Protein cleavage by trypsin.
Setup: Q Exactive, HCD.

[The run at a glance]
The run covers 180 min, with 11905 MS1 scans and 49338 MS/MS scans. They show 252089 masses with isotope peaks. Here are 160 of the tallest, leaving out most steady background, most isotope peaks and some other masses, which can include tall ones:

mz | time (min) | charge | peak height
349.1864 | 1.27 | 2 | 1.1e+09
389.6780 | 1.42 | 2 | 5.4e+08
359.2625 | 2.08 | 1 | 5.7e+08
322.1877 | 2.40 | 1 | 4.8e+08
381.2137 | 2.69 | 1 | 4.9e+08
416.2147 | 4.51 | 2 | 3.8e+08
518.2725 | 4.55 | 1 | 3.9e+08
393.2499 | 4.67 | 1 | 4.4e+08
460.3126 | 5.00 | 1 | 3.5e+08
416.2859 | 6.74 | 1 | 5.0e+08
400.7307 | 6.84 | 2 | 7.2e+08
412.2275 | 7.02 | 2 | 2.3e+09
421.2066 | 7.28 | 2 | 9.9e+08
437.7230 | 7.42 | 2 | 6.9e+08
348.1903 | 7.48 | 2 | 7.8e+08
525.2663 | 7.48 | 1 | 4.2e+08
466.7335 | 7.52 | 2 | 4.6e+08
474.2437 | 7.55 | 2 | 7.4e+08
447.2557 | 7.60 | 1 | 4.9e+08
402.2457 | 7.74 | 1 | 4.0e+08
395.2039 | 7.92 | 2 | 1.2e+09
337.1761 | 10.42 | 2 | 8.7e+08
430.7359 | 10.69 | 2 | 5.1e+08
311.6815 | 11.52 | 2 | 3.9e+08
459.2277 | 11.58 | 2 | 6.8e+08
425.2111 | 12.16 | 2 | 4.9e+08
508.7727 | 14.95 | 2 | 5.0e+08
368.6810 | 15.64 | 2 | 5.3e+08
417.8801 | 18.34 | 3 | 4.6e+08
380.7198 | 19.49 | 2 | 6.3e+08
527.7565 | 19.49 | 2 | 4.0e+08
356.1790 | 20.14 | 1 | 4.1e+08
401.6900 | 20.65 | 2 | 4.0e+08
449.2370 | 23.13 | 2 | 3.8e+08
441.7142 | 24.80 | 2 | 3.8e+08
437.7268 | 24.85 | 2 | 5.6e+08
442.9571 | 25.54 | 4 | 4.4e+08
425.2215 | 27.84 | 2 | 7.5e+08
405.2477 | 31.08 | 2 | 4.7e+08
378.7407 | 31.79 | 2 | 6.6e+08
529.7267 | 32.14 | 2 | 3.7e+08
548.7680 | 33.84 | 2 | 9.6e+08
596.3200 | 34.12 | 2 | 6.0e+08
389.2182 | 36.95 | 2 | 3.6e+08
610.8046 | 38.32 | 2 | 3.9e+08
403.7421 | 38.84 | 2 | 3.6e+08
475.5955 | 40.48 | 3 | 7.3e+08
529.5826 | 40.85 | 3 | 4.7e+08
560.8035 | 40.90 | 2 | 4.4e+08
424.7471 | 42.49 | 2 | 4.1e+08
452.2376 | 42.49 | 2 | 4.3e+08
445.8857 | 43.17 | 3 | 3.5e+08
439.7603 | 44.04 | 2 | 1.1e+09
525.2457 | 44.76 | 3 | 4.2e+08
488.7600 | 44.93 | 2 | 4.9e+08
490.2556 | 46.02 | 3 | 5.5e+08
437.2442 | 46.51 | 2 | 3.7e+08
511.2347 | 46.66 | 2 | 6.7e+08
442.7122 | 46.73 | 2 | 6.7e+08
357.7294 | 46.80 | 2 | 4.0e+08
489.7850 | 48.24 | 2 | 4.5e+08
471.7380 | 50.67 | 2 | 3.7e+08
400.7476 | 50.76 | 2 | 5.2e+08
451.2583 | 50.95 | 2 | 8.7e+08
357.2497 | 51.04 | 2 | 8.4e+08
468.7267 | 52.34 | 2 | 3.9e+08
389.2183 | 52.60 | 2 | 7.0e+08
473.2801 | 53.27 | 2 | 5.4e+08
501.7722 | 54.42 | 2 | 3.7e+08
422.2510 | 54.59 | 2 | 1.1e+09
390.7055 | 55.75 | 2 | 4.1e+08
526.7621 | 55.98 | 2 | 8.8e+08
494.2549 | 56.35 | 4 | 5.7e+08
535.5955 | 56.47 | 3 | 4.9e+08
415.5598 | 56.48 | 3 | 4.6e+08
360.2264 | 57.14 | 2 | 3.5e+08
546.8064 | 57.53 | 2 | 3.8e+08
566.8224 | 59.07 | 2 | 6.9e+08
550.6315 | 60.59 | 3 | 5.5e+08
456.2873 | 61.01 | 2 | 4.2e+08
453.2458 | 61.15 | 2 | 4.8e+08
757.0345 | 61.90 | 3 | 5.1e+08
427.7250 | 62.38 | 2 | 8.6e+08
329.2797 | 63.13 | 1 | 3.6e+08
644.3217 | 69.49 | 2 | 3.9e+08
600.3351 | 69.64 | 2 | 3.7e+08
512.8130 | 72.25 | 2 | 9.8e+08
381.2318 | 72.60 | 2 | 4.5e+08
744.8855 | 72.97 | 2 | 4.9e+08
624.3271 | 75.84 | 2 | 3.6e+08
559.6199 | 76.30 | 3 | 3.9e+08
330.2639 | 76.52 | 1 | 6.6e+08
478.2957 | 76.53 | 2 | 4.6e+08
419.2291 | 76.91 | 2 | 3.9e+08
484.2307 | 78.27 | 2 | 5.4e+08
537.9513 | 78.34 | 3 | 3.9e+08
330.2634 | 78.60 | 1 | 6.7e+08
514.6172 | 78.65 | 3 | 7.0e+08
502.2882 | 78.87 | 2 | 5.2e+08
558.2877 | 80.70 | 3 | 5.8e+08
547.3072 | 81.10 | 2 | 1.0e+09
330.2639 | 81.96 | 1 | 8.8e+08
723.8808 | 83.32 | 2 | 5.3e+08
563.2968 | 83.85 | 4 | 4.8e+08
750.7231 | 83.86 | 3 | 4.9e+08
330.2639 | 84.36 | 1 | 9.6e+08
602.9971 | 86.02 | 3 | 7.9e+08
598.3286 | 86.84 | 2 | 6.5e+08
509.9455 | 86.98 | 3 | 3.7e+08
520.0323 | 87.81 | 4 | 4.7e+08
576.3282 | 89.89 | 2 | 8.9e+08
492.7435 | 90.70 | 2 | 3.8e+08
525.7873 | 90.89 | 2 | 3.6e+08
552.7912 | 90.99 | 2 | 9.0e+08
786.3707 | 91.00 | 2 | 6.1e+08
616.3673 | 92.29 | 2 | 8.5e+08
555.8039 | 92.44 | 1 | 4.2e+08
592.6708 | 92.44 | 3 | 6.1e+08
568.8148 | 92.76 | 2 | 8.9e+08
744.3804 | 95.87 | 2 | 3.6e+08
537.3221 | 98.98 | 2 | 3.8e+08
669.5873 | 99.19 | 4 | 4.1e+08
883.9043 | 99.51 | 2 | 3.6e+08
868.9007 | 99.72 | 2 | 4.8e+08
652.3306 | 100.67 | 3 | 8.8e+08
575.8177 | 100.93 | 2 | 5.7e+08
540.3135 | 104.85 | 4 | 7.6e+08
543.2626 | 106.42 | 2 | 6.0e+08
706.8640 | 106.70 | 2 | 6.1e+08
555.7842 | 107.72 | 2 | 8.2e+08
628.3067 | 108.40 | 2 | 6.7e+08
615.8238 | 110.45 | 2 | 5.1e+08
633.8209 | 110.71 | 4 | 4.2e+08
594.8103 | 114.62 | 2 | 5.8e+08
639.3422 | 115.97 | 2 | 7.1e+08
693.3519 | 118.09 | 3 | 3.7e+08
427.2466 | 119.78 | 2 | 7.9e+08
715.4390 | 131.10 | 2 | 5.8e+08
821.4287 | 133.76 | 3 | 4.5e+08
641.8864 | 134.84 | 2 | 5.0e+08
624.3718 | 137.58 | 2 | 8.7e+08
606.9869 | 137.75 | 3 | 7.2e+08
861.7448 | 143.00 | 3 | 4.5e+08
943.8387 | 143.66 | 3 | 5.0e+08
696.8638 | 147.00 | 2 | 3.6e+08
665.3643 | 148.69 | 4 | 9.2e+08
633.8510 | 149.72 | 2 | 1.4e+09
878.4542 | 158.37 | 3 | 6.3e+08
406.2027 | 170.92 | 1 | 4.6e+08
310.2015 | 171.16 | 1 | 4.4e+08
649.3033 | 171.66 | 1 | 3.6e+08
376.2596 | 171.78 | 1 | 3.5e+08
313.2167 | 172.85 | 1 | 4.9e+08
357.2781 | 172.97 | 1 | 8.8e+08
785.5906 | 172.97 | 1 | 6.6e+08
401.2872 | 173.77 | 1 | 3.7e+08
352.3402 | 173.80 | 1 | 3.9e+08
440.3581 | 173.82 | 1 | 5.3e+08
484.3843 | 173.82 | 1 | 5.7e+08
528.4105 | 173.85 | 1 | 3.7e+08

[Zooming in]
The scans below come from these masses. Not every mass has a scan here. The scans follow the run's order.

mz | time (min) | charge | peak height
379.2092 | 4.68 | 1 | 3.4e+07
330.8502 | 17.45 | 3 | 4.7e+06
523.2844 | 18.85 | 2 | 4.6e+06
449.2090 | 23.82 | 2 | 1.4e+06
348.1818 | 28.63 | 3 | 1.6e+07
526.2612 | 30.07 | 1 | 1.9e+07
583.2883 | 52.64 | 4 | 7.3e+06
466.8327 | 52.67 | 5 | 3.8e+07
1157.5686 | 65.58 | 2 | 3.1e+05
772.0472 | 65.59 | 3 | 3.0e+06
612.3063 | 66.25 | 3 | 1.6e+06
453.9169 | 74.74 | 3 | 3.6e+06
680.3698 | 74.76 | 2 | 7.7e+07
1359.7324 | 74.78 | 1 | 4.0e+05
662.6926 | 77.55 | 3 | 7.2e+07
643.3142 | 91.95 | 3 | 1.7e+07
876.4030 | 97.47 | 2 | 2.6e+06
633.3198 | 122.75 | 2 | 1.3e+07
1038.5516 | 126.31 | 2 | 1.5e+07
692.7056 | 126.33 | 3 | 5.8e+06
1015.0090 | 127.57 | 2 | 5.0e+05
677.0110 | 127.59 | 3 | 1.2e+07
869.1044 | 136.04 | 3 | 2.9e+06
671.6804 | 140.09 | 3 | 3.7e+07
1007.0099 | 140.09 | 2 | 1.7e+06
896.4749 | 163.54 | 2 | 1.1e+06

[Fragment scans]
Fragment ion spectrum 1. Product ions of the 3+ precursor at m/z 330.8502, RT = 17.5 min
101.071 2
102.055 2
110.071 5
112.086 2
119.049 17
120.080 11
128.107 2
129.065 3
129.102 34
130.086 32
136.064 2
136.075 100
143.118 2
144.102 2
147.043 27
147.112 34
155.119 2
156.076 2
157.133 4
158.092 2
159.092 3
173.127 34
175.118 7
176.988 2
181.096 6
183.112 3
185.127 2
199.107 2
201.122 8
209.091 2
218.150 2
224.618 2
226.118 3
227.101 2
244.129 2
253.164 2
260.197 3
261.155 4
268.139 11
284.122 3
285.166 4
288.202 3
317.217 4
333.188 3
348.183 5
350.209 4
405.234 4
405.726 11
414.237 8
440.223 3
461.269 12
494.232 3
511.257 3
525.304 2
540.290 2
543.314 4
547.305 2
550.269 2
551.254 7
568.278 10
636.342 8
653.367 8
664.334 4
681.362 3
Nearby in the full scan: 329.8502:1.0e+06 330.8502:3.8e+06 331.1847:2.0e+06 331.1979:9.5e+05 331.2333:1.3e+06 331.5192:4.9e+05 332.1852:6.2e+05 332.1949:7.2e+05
Identified fragments: 136.075 [Imm-Y] | 147.112 [y1] | 129.102 [y1-H2O] | 130.086 [y1-NH3] | 405.726 [y7-NH3²⁺] | 414.237 [y7²⁺] | 350.209 [y6²⁺] | 317.217 [y3] | 285.166 [int. QR] | 543.314 [y5] | 405.234 [y7-H2O²⁺] | 260.197 [y2] | 511.257 [int. QRPE] | 440.223 [int. RPEG] | 284.122 [int. PEG] | 227.101 [int. PE] | 101.071 [Imm-Q] | 525.304 [y5-H2O] | 224.618 [b3²⁺] | 102.055 [Imm-E] | 209.091 [int. PE-H2O] | 112.086 [Imm-R-NH3] | 199.107 [int. PE-CO]
Plausible peptides:
  YQRPEGIK | probable

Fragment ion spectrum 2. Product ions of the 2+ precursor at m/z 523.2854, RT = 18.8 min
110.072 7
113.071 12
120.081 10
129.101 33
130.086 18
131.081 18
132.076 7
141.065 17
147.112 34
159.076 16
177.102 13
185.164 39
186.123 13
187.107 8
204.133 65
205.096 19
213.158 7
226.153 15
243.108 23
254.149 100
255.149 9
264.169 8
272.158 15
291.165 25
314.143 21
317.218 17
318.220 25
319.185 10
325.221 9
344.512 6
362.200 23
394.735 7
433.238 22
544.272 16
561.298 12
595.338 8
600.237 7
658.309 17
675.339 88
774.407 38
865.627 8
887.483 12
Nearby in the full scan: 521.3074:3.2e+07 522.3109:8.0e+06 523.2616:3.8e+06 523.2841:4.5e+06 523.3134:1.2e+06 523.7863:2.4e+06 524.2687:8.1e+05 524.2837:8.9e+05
Identified fragments: 254.149 [b3-H2O] | 675.339 [y7] | 185.164 [int. LV-CO] | 774.407 [y8] | 147.112 [y1] | 129.101 [y1-H2O] | 291.165 [y3] | 362.200 [y4] | 243.108 [int. NQ] | 433.238 [y5] | 314.143 [int. NQA] | 130.086 [y1-NH3] | 131.081 [a2] | 658.309 [y7-NH3] | 141.065 [b2-H2O] | 544.272 [y6-NH3] | 159.076 [b2] | 272.158 [b3] | 561.298 [y6] | 887.483 [y9] | 213.158 [int. LV]
Plausible peptides:
  GTLVNQAAGSK | confident

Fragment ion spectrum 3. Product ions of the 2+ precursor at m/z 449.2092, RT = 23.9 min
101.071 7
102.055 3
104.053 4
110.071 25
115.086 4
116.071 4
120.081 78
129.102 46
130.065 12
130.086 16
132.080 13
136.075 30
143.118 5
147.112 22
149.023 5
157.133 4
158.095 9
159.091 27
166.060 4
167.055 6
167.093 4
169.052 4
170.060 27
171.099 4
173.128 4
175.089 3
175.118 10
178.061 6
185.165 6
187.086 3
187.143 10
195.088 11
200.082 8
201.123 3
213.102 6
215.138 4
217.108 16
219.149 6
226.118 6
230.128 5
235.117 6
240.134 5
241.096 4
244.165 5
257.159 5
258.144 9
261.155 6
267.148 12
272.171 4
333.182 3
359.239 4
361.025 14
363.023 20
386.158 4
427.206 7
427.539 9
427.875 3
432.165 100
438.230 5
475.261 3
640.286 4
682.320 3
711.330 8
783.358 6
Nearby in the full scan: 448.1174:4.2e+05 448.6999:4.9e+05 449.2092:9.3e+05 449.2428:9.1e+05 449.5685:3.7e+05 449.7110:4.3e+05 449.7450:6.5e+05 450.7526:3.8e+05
Identified fragments: 129.102 [y1-H2O] | 136.075 [Imm-Y] | 159.091 [Imm-W] | 147.112 [y1] | 130.086 [y1-NH3] | 258.144 [y2-NH3] | 711.330 [y6] | 101.071 [Imm-Q] | 257.159 [y2-H2O] | 230.128 [a2] | 438.230 [y3] | 640.286 [y5]
Plausible peptides:
  WASDYQK | likely

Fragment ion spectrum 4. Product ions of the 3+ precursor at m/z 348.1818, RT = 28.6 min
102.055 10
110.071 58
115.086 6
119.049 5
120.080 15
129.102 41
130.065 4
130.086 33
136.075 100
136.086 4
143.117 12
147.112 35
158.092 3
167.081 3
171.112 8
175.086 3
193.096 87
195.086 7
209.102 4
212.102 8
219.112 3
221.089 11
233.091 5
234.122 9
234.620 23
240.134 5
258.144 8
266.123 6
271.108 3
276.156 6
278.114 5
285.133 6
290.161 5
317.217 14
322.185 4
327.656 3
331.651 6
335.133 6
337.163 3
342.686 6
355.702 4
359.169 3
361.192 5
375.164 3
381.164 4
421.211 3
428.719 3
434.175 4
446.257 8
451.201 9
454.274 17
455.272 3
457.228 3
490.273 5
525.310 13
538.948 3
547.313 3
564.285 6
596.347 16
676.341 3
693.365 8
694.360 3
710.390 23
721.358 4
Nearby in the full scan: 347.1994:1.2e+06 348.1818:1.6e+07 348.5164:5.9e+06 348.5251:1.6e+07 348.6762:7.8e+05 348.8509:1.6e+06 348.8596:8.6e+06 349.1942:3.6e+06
Identified fragments: 110.071 [Imm-H] | 129.102 [y1-H2O] | 147.112 [y1] | 130.086 [y1-NH3] | 120.080 [Imm-F] | 102.055 [Imm-E] | 258.144 [y2-H2O] | 212.102 [b2] | 446.257 [y4] | 342.686 [y6²⁺] | 276.156 [y2] | 547.313 [y5] | 359.169 [b3] | 327.656 [b6²⁺]
Plausible peptides:
  PNFHTGLEK | probable

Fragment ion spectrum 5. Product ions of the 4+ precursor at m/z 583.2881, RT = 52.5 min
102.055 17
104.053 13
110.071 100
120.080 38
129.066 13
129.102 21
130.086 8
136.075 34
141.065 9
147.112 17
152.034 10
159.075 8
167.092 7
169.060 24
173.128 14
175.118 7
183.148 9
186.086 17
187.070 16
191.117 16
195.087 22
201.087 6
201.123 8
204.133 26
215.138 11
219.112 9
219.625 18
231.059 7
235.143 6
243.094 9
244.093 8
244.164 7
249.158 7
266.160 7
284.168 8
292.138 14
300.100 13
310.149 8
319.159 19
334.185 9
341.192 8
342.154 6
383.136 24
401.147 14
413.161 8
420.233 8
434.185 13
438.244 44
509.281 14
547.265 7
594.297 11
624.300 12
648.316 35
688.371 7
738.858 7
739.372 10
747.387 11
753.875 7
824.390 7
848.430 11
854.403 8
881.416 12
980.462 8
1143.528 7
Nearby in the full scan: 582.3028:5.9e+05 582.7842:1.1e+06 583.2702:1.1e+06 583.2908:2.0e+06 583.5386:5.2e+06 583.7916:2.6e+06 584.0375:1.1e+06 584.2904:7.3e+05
Identified fragments: 110.071 [Imm-H] | 438.244 [y4] | 136.075 [Imm-Y] | 169.060 [b2-NH3] | 195.087 [int. GH] | 129.102 [y1-H2O] | 219.625 [y4²⁺] | 186.086 [b2] | 147.112 [y1] | 102.055 [Imm-E] | 187.070 [int. DA] | 173.128 [int. TV-CO] | 292.138 [int. PGH] | 509.281 [y5] | 104.053 [Imm-M] | 129.066 [int. GA] | 881.416 [y9] | 624.300 [y6] | 594.297 [b11²⁺] | 215.138 [int. IT] | 334.185 [int. PVH] | 159.075 [int. DA-CO] | 854.403 [b8] | 341.192 [y3] | 420.233 [y4-H2O] | 201.123 [int. TV] | 980.462 [y10] | 284.168 [y2] | 130.086 [y1-NH3] | 413.161 [int. EDAP] | 753.875 [b14²⁺] | 1143.528 [y11] | 167.092 [int. GH-CO] | 266.160 [y2-H2O] | 738.858 [y14²⁺] | 824.390 [y8] | 201.087 [int. AE]
Plausible peptides:
  GQAM[+15.9949]HITVPVHYVGAEDAPGHK | confident

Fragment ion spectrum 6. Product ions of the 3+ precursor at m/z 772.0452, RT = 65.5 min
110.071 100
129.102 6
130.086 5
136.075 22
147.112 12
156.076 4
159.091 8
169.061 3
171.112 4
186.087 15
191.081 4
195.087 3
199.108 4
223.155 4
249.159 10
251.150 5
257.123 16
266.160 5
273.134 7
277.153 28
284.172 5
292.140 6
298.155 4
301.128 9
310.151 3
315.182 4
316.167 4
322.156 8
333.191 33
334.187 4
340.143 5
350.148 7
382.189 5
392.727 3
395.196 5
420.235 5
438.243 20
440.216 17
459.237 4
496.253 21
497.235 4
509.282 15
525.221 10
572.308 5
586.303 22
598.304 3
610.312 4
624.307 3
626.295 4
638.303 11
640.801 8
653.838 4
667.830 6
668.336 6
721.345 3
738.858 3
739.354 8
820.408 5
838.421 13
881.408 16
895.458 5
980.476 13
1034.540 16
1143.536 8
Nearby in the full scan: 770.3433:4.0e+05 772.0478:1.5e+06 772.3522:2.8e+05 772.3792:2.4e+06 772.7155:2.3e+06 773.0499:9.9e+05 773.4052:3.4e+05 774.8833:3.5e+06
Against scan 5, this peptide measures about 16.01 Da lighter. Recurring here: that scan's y2, y4, y5, y6, y9, y10, y11 and y14²⁺. Shifted by that mass, divided by the ion's charge: scan 5's b11²⁺ to 586.303.
Identified fragments: 110.071 [Imm-H] | 136.075 [Imm-Y] | 586.303 [b11²⁺] | 438.243 [y4] | 257.123 [b3] | 1034.540 [b10] | 881.408 [y9] | 186.087 [b2] | 509.282 [y5] | 980.476 [y10] | 838.421 [b8] | 147.112 [y1] | 638.303 [b6] | 525.221 [b5] | 301.128 [int. HY] | 739.354 [b7] | 1143.536 [y11] | 640.801 [y12²⁺] | 273.134 [int. HY-CO] | 668.336 [b12²⁺ iso1] | 667.830 [b12²⁺] | 129.102 [y1-H2O] | 292.140 [int. PGH] | 820.408 [b8-H2O] | 420.235 [y4-H2O] | 284.172 [y2] | 895.458 [y17²⁺] | 266.160 [y2-H2O] | 251.150 [int. HI] | 382.189 [int. MHI] | 340.143 [int. AMH] | 130.086 [y1-NH3] | 334.187 [int. PVH] | 610.312 [a6] | 223.155 [int. HI-CO] | 459.237 [b9-H2O²⁺] | 169.061 [b2-NH3] | 624.307 [y6] | 738.858 [y14²⁺] | 721.345 [b7-H2O] | 195.087 [int. GH]
Plausible peptides:
  GQAMHITVPVHYVGAEDAPGHK | confident

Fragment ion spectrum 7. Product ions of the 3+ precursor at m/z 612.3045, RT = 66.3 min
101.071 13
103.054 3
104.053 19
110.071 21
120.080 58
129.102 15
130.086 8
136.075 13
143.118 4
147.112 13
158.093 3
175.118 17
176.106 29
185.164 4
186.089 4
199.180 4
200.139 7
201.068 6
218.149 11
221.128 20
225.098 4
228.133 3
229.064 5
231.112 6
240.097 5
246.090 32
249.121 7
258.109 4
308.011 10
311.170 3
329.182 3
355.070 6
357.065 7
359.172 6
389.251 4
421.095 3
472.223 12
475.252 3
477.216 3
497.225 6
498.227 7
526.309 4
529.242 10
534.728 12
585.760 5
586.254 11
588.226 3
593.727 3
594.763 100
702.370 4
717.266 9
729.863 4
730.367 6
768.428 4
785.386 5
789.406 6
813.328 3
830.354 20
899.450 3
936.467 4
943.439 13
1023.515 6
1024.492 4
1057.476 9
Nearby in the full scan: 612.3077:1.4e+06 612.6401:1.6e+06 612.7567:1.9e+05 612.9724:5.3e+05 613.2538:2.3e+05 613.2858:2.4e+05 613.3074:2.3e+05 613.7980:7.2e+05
Identified fragments: 120.080 [Imm-F] | 110.071 [Imm-H] | 221.128 [a2] | 129.102 [y1-H2O] | 101.071 [Imm-Q] | 147.112 [y1] | 218.149 [y2] | 130.086 [y1-NH3] | 249.121 [b2] | 200.139 [y2-H2O] | 789.406 [y8] | 1023.515 [y10] | 359.172 [b3-H2O] | 730.367 [y15²⁺ iso1] | 231.112 [b2-H2O] | 785.386 [y16-NH3²⁺] | 936.467 [y9] | 729.863 [y15²⁺] | 702.370 [y7] | 329.182 [y3-H2O] | 228.133 [int. GGI] | 475.252 [y4] | 899.450 [b9]
Plausible peptides:
  FTQGGIAHSFSGGIQEAK | confident

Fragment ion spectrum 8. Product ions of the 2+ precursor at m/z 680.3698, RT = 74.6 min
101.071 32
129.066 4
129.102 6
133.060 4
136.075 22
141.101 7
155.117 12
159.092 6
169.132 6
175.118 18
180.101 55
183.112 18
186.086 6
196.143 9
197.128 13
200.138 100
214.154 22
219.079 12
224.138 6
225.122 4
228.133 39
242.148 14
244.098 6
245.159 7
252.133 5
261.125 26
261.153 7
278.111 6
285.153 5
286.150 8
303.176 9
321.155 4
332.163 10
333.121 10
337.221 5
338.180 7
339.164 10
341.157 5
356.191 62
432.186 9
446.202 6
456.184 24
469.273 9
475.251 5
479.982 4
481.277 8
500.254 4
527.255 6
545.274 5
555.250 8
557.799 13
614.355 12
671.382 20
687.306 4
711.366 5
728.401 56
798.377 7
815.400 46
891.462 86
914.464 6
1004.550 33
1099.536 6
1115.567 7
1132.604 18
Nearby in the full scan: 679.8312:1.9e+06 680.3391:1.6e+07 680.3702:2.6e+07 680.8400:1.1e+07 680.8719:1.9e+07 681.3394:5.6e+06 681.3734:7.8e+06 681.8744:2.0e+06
Identified fragments: 200.138 [a2] | 891.462 [y8] | 356.191 [b3] | 728.401 [y7] | 228.133 [b2] | 1004.550 [y9] | 101.071 [Imm-Q] | 136.075 [Imm-Y] | 214.154 [int. IQ-CO] | 671.382 [y6] | 175.118 [y1] | 1132.604 [y10] | 242.148 [int. IQ] | 557.799 [y10-H2O²⁺] | 614.355 [y5] | 339.164 [b3-NH3] | 303.176 [y2] | 469.273 [b4] | 286.150 [y2-NH3] | 1115.567 [y10-NH3] | 338.180 [b3-H2O] | 278.111 [int. YGG]
Plausible peptides:
  NIQIYGGPTIQR | confident

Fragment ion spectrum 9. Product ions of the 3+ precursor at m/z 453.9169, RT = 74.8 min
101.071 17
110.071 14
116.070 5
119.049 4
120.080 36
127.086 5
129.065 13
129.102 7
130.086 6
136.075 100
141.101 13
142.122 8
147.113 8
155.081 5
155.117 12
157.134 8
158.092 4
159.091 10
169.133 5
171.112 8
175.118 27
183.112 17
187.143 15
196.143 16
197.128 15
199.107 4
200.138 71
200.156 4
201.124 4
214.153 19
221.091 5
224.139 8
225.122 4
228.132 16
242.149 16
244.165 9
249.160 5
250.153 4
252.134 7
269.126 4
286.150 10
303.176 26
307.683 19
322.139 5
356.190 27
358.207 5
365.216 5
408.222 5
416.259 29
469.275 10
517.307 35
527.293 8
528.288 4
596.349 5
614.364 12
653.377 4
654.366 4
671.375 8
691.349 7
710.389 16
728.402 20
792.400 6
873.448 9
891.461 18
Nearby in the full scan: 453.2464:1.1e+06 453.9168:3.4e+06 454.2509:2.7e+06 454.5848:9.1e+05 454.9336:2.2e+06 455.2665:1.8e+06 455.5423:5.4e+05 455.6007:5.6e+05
The same neutral mass as scan 8, at another charge and at about the same time. Shared peaks include that scan's b3, b4, y1, y2, y5, y6, y7 and y8.
Identified fragments: 136.075 [Imm-Y] | 200.138 [a2] | 517.307 [y4] | 416.259 [y3] | 356.190 [b3] | 175.118 [y1] | 303.176 [y2] | 728.402 [y7] | 214.153 [int. IQ-CO] | 307.683 [y5²⁺] | 891.461 [y8] | 101.071 [Imm-Q] | 228.132 [b2] | 710.389 [y7-H2O] | 242.149 [int. IQ] | 614.364 [y5] | 469.275 [b4] | 286.150 [y2-NH3] | 873.448 [y8-H2O] | 671.375 [y6] | 171.112 [int. PT-CO] | 127.086 [int. GP-CO] | 596.349 [y5-H2O] | 155.081 [int. GP] | 221.091 [int. YG] | 250.153 [y4-H2O²⁺] | 158.092 [y1-NH3] | 199.107 [int. PT]
Plausible peptides:
  NIQIYGGPTIQR | confident

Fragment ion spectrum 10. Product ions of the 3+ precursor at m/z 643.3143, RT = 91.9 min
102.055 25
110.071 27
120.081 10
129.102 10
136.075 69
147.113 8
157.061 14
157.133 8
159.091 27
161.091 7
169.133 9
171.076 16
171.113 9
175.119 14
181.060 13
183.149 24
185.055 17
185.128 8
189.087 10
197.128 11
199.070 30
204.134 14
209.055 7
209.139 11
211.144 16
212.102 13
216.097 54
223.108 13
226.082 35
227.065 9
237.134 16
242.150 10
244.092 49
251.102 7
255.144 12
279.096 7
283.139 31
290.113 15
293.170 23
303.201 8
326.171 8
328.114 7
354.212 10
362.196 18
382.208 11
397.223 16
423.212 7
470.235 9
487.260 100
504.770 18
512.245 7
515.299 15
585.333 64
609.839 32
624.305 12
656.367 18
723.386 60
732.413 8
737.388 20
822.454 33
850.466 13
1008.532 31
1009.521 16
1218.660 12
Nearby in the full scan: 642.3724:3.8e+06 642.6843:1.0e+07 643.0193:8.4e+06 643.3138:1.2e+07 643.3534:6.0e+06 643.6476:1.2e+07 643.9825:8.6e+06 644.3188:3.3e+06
Identified fragments: no ion series assigned
Plausible peptides: no reliable match

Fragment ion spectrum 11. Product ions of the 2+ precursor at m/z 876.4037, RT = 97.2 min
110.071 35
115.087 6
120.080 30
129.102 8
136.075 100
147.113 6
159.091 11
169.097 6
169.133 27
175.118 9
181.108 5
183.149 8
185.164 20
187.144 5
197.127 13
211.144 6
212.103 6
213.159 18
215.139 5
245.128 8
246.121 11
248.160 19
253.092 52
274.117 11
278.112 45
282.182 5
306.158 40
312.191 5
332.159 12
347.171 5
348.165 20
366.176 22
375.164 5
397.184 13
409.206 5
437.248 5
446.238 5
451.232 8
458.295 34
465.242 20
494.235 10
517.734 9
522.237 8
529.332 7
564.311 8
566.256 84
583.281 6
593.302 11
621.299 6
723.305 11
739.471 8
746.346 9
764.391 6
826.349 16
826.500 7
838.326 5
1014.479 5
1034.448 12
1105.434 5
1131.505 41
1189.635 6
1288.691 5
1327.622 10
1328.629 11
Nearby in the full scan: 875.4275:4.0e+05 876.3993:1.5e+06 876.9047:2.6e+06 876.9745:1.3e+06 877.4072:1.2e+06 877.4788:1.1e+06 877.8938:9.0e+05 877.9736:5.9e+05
Identified fragments: 136.075 [Imm-Y] | 566.256 [y10²⁺] | 278.112 [b3] | 1131.505 [y10] | 306.158 [y2] | 120.080 [Imm-F] | 169.133 [int. PV-CO] | 197.127 [int. PV] | 1034.448 [y9] | 723.305 [y6] | 593.302 [a6] | 1328.629 [y12 iso1] | 494.235 [a5] | 1327.622 [y12] | 175.118 [y1] | 517.734 [y9²⁺] | 245.128 [int. FP] | 522.237 [b5] | 621.299 [b6] | 409.206 [int. PPVD] | 838.326 [y7]
Plausible peptides:
  GGYFPVPPVDSSQDMR | confident

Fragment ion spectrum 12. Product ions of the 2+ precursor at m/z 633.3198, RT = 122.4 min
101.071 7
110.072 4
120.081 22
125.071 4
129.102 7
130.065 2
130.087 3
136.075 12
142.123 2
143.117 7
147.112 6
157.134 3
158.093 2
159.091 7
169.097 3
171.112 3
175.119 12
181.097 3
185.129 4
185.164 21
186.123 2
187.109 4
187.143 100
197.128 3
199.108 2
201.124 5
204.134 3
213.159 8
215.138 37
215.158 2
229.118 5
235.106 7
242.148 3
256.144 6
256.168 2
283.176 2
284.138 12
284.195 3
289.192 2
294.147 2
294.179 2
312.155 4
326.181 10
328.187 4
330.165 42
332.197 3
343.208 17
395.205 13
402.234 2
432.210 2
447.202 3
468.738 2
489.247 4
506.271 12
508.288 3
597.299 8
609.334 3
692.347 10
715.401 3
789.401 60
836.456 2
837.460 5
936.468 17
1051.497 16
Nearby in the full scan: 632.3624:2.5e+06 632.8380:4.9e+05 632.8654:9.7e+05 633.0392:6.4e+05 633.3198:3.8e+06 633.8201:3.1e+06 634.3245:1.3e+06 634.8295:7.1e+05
Identified fragments: 187.143 [a2] | 789.401 [y6] | 330.165 [b3] | 215.138 [b2] | 120.081 [Imm-F] | 343.208 [y3] | 936.468 [y7] | 1051.497 [y8] | 395.205 [y6²⁺] | 175.119 [y1] | 284.138 [int. PW] | 506.271 [y4] | 136.075 [Imm-Y] | 692.347 [y5] | 326.181 [y3-NH3] | 159.091 [Imm-W] | 256.144 [int. PW-CO] | 229.118 [int. LD] | 201.124 [int. LD-CO] | 312.155 [b3-H2O] | 489.247 [y4-NH3] | 169.097 [int. PA] | 447.202 [int. PWY] | 197.128 [b2-H2O] | 468.738 [y7²⁺] | 158.093 [y1-NH3]
Plausible peptides:
  TLDFPWYPAR | confident

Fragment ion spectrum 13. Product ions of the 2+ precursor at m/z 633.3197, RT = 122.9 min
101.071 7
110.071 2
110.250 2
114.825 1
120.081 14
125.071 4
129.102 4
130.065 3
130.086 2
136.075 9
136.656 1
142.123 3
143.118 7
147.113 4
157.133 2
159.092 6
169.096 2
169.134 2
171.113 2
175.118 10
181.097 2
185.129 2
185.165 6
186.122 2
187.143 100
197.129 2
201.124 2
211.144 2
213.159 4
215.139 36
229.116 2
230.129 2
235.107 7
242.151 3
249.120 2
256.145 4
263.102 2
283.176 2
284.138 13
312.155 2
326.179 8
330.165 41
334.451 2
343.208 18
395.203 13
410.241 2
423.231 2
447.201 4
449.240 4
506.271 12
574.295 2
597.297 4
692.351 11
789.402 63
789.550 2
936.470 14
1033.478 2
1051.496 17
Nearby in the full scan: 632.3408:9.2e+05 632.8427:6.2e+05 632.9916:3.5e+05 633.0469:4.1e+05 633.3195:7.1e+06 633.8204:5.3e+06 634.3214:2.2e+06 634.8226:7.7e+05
The same precursor as scan 12. The peaks in common include that scan's y1, y3, y4, y5, y6, y6²⁺, y7 and y8.
Identified fragments: 187.143 [a2] | 789.402 [y6] | 330.165 [b3] | 215.139 [b2] | 343.208 [y3] | 1051.496 [y8] | 936.470 [y7] | 120.081 [Imm-F] | 284.138 [int. PW] | 395.203 [y6²⁺] | 506.271 [y4] | 692.351 [y5] | 175.118 [y1] | 136.075 [Imm-Y] | 326.179 [y3-NH3] | 235.107 [int. DF-CO] | 159.092 [Imm-W] | 256.145 [int. PW-CO] | 447.201 [int. PWY] | 263.102 [int. DF] | 312.155 [b3-H2O] | 1033.478 [y8-H2O] | 201.124 [int. LD-CO] | 229.116 [int. LD] | 169.096 [int. PA] | 197.129 [b2-H2O]
Plausible peptides:
  TLDFPWYPAR | confident

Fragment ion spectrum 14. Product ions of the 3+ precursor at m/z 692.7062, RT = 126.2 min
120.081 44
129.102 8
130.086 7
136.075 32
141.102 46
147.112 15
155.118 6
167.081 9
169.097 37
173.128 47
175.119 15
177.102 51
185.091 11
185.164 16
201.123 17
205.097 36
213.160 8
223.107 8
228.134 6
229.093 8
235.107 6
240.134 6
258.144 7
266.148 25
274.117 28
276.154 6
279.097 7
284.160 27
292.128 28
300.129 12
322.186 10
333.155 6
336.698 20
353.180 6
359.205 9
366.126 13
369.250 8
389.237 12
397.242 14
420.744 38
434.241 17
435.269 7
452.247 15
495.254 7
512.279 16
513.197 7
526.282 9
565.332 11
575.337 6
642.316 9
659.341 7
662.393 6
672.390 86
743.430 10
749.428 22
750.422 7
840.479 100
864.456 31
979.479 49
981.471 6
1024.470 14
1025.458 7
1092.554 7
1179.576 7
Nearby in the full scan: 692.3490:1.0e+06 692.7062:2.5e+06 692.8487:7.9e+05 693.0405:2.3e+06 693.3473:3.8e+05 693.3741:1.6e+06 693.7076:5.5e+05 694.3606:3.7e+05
Identified fragments: 840.479 [y8] | 672.390 [y6] | 120.081 [Imm-F] | 420.744 [y8²⁺] | 136.075 [Imm-Y] | 284.160 [int. PSV] | 266.148 [int. PAP] | 336.698 [y6²⁺] | 185.164 [a2] | 512.279 [b5] | 452.247 [int. PAPSV] | 147.112 [y1] | 397.242 [int. PSVI] | 1024.470 [b9] | 366.126 [int. SYD] | 300.129 [int. NNA] | 389.237 [y3] | 565.332 [int. PAPSVI] | 743.430 [y7] | 526.282 [int. PSVIE] | 642.316 [b6-NH3] | 129.102 [y1-H2O] | 213.160 [b2] | 258.144 [y2-H2O] | 130.086 [y1-NH3] | 495.254 [b5-NH3] | 513.197 [int. FSYD] | 333.155 [int. NAF] | 353.180 [int. PAPS] | 276.154 [y2] | 575.337 [y5]
Plausible peptides:
  VLNNAFSYDLVPAPSVIEK | confident

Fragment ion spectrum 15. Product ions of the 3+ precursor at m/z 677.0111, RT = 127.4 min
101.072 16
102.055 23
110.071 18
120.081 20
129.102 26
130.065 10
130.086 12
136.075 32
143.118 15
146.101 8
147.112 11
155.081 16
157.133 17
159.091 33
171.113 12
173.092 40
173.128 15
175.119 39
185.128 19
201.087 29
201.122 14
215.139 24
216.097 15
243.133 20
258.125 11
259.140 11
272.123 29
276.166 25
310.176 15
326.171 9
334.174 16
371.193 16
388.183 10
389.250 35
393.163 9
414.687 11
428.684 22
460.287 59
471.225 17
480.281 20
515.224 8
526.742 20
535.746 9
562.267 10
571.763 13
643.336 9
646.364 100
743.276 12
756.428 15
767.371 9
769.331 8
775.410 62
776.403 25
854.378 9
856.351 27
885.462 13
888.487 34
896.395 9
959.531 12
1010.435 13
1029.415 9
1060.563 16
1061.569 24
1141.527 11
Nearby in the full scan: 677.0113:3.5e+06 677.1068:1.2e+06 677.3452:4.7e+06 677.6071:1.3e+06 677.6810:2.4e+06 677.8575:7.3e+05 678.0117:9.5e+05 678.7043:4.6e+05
Identified fragments: 646.364 [y5] | 775.410 [y6] | 460.287 [y4] | 173.092 [int. TA] | 175.119 [y1] | 389.250 [y3] | 888.487 [y7] | 159.091 [Imm-W] | 856.351 [b8] | 276.166 [y2] | 215.139 [int. IT] | 102.055 [Imm-E] | 428.684 [b8²⁺] | 526.742 [b10-H2O²⁺] | 243.133 [int. LE] | 185.128 [int. AI] | 110.071 [Imm-H] | 157.133 [int. AI-CO] | 1060.563 [y9] | 155.081 [int. TA-H2O] | 101.072 [Imm-Q] | 173.128 [a2] | 201.122 [b2] | 959.531 [y8] | 258.125 [int. WA] | 259.140 [y2-NH3] | 1141.527 [b11] | 562.267 [b11-H2O²⁺] | 393.163 [b7²⁺] | 535.746 [b10²⁺]
Plausible peptides:
  LSM[+15.9949]GDHQAITALEWAITR | confident

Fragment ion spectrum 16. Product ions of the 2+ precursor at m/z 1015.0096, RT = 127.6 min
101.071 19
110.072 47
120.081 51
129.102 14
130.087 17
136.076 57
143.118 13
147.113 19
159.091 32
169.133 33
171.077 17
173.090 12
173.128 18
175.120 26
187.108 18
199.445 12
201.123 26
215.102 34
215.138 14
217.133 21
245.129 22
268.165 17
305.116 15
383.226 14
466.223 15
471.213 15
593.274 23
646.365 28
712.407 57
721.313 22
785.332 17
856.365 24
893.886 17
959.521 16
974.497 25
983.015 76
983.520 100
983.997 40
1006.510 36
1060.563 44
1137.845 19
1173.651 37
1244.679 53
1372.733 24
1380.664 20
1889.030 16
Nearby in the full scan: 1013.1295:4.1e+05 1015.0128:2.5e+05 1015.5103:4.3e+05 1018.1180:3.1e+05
The same neutral mass as scan 15, in a different charge state and at about the same time. Shared peaks include scan 15's b2, b8, y1, y5, y8 and y9.
Identified fragments: 1244.679 [y11] | 110.072 [Imm-H] | 1060.563 [y9] | 1173.651 [y10] | 1006.510 [prec-NH3²⁺] | 159.091 [Imm-W] | 646.365 [y5] | 175.120 [y1] | 201.123 [b2] | 856.365 [b8] | 1372.733 [y12] | 101.071 [Imm-Q] | 173.128 [a2] | 785.332 [b7] | 959.521 [y8]
Plausible peptides:
  LSM[+15.9949]GDHQAITALEWAITR | probable

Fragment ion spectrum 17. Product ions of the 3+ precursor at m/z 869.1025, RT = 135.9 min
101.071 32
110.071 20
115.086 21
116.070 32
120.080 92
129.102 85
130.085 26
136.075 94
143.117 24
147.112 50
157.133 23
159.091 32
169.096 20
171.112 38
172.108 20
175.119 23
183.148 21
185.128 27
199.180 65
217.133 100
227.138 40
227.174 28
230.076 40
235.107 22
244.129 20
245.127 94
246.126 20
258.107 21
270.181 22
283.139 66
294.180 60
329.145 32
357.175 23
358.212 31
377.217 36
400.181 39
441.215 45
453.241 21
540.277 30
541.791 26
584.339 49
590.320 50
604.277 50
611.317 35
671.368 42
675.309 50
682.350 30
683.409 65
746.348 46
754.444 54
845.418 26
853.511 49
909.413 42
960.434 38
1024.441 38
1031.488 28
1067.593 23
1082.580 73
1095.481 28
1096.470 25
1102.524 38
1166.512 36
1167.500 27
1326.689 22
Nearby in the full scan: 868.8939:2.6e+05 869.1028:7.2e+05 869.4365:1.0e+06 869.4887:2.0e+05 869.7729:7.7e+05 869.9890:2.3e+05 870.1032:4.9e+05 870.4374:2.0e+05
Identified fragments: no ion series assigned
Plausible peptides: unassigned

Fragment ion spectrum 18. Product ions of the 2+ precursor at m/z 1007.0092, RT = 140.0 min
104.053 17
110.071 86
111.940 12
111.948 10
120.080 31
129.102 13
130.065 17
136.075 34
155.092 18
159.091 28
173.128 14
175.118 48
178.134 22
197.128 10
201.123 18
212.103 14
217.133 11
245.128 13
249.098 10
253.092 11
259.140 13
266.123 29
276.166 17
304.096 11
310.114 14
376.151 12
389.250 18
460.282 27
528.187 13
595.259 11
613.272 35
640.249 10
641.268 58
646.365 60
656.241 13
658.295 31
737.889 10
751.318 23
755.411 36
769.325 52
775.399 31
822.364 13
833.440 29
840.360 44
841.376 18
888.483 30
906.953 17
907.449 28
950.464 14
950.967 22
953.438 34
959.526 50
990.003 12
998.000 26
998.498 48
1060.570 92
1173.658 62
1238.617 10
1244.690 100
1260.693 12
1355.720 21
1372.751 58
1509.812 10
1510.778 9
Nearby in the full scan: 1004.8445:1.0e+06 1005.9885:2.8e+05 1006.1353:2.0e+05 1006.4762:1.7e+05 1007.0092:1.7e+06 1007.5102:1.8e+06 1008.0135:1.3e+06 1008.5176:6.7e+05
Relative to scan 16, the neutral mass is about 16.00 Da lighter. Shared peaks include that scan's b2, y1, y5, y8, y9, y10, y11 and y12. Shifted by that mass: scan 16's b7 to 769.325, b8 to 840.360.
Identified fragments: 1244.690 [y11] | 1060.570 [y9] | 110.071 [Imm-H] | 1173.658 [y10] | 646.365 [y5] | 641.268 [b6] | 1372.751 [y12] | 769.325 [b7] | 959.526 [y8] | 998.498 [prec-NH3²⁺] | 175.118 [y1] | 840.360 [b8] | 755.411 [y13²⁺] | 613.272 [a6] | 953.438 [b9] | 775.399 [y6] | 888.483 [y7] | 266.123 [int. HQ] | 159.091 [Imm-W] | 907.449 [y16²⁺ iso1] | 460.282 [y4] | 998.000 [prec-H2O²⁺] | 751.318 [b7-H2O] | 950.967 [y17²⁺ iso1] | 1355.720 [y12-NH3] | 201.123 [b2] | 389.250 [y3] | 276.166 [y2] | 906.953 [y16²⁺] | 104.053 [Imm-M] | 310.114 [int. GDH] | 950.464 [y17²⁺] | 173.128 [a2] | 822.364 [b8-H2O] | 259.140 [y2-NH3] | 253.092 [int. DH] | 304.096 [int. MGD] | 1509.812 [y13] | 1238.617 [b12]
Plausible peptides:
  LSMGDHQAITALEWAITR | confident

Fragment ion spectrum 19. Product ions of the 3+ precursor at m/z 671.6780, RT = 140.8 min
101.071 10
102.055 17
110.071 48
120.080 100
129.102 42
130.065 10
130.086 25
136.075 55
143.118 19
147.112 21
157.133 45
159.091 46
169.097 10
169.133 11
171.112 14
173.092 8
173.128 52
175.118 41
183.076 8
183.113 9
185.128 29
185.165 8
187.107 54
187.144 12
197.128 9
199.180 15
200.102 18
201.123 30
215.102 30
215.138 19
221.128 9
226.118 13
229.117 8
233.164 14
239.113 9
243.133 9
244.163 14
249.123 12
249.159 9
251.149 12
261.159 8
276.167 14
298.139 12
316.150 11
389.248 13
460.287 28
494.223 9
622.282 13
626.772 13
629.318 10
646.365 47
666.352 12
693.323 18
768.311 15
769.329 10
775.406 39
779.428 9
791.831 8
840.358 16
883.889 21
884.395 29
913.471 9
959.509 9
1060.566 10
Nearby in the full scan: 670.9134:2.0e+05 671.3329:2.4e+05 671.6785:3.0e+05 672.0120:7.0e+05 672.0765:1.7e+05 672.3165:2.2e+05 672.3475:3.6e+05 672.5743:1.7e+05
Same neutral mass as scan 18, at another charge. Shared peaks include scan 18's b8, y1, y2, y3, y4, y5, y6 and y9.
Identified fragments: 173.128 [a2] | 110.071 [Imm-H] | 646.365 [y5] | 159.091 [Imm-W] | 175.118 [y1] | 775.406 [y6] | 201.123 [b2] | 460.287 [y4] | 102.055 [Imm-E] | 840.358 [b8] | 276.167 [y2] | 389.248 [y3] | 1060.566 [y9] | 769.329 [b7] | 101.071 [Imm-Q] | 183.113 [b2-H2O]
Plausible peptides:
  LSMGDHQAITALEWAITR | confident

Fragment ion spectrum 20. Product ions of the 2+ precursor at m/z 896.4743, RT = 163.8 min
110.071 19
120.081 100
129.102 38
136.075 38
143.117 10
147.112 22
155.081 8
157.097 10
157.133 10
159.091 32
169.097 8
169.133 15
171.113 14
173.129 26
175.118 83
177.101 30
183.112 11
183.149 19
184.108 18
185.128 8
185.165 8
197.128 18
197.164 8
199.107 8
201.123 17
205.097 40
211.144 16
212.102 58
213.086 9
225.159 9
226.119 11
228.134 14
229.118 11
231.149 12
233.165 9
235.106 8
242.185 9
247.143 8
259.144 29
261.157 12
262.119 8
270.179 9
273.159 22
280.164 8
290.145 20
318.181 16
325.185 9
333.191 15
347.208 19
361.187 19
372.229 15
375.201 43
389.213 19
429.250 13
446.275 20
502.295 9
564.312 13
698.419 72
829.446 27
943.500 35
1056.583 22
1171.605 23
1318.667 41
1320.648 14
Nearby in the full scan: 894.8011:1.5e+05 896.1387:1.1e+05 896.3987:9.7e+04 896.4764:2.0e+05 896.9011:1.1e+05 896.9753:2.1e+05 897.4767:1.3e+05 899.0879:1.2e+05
Identified fragments: 120.081 [Imm-F] | 175.118 [y1] | 698.419 [y6] | 375.201 [b4] | 1318.667 [y11] | 205.097 [b2] | 129.102 [int. GV-CO] | 943.500 [y8] | 177.101 [a2] | 1171.605 [y10] | 1056.583 [y9] | 290.145 [y2] | 347.208 [a4] | 389.213 [y3] | 197.128 [int. PV] | 201.123 [int. DL-CO] | 318.181 [b3] | 169.133 [int. PV-CO] | 171.113 [int. IG] | 228.134 [int. LN] | 261.157 [int. FI] | 229.118 [int. DL] | 143.117 [int. IG-CO] | 157.097 [int. GV] | 502.295 [y4] | 233.165 [int. FI-CO] | 270.179 [int. IGV] | 247.143 [int. VF]
Plausible peptides:
  GFIGVFDLNMPVIVDR | confident

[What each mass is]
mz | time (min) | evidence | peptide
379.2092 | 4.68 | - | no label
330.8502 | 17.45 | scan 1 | YQRPEGIK
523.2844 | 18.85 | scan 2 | GTLVNQAAGSK
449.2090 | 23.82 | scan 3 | WASDYQK (uncertain)
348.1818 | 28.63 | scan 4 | PNFHTGLEK
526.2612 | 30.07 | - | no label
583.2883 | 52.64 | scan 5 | GQAM[+15.9949]HITVPVHYVGAEDAPGHK
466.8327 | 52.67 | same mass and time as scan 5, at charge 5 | GQAM[+15.9949]HITVPVHYVGAEDAPGHK
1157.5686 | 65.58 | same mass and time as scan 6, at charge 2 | GQAMHITVPVHYVGAEDAPGHK
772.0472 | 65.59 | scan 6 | GQAMHITVPVHYVGAEDAPGHK
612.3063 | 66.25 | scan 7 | FTQGGIAHSFSGGIQEAK
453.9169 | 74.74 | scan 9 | NIQIYGGPTIQR
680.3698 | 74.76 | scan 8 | NIQIYGGPTIQR
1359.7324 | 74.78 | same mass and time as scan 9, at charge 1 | NIQIYGGPTIQR
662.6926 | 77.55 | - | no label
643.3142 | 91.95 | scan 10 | no label
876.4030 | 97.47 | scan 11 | GGYFPVPPVDSSQDMR
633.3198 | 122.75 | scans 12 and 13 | TLDFPWYPAR
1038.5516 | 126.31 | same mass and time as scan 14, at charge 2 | VLNNAFSYDLVPAPSVIEK
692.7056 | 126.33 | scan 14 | VLNNAFSYDLVPAPSVIEK
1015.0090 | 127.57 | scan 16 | LSM[+15.9949]GDHQAITALEWAITR
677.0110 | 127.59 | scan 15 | LSM[+15.9949]GDHQAITALEWAITR
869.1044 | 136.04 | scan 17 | no label
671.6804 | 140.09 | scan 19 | LSMGDHQAITALEWAITR
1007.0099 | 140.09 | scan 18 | LSMGDHQAITALEWAITR
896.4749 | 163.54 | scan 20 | GFIGVFDLNMPVIVDR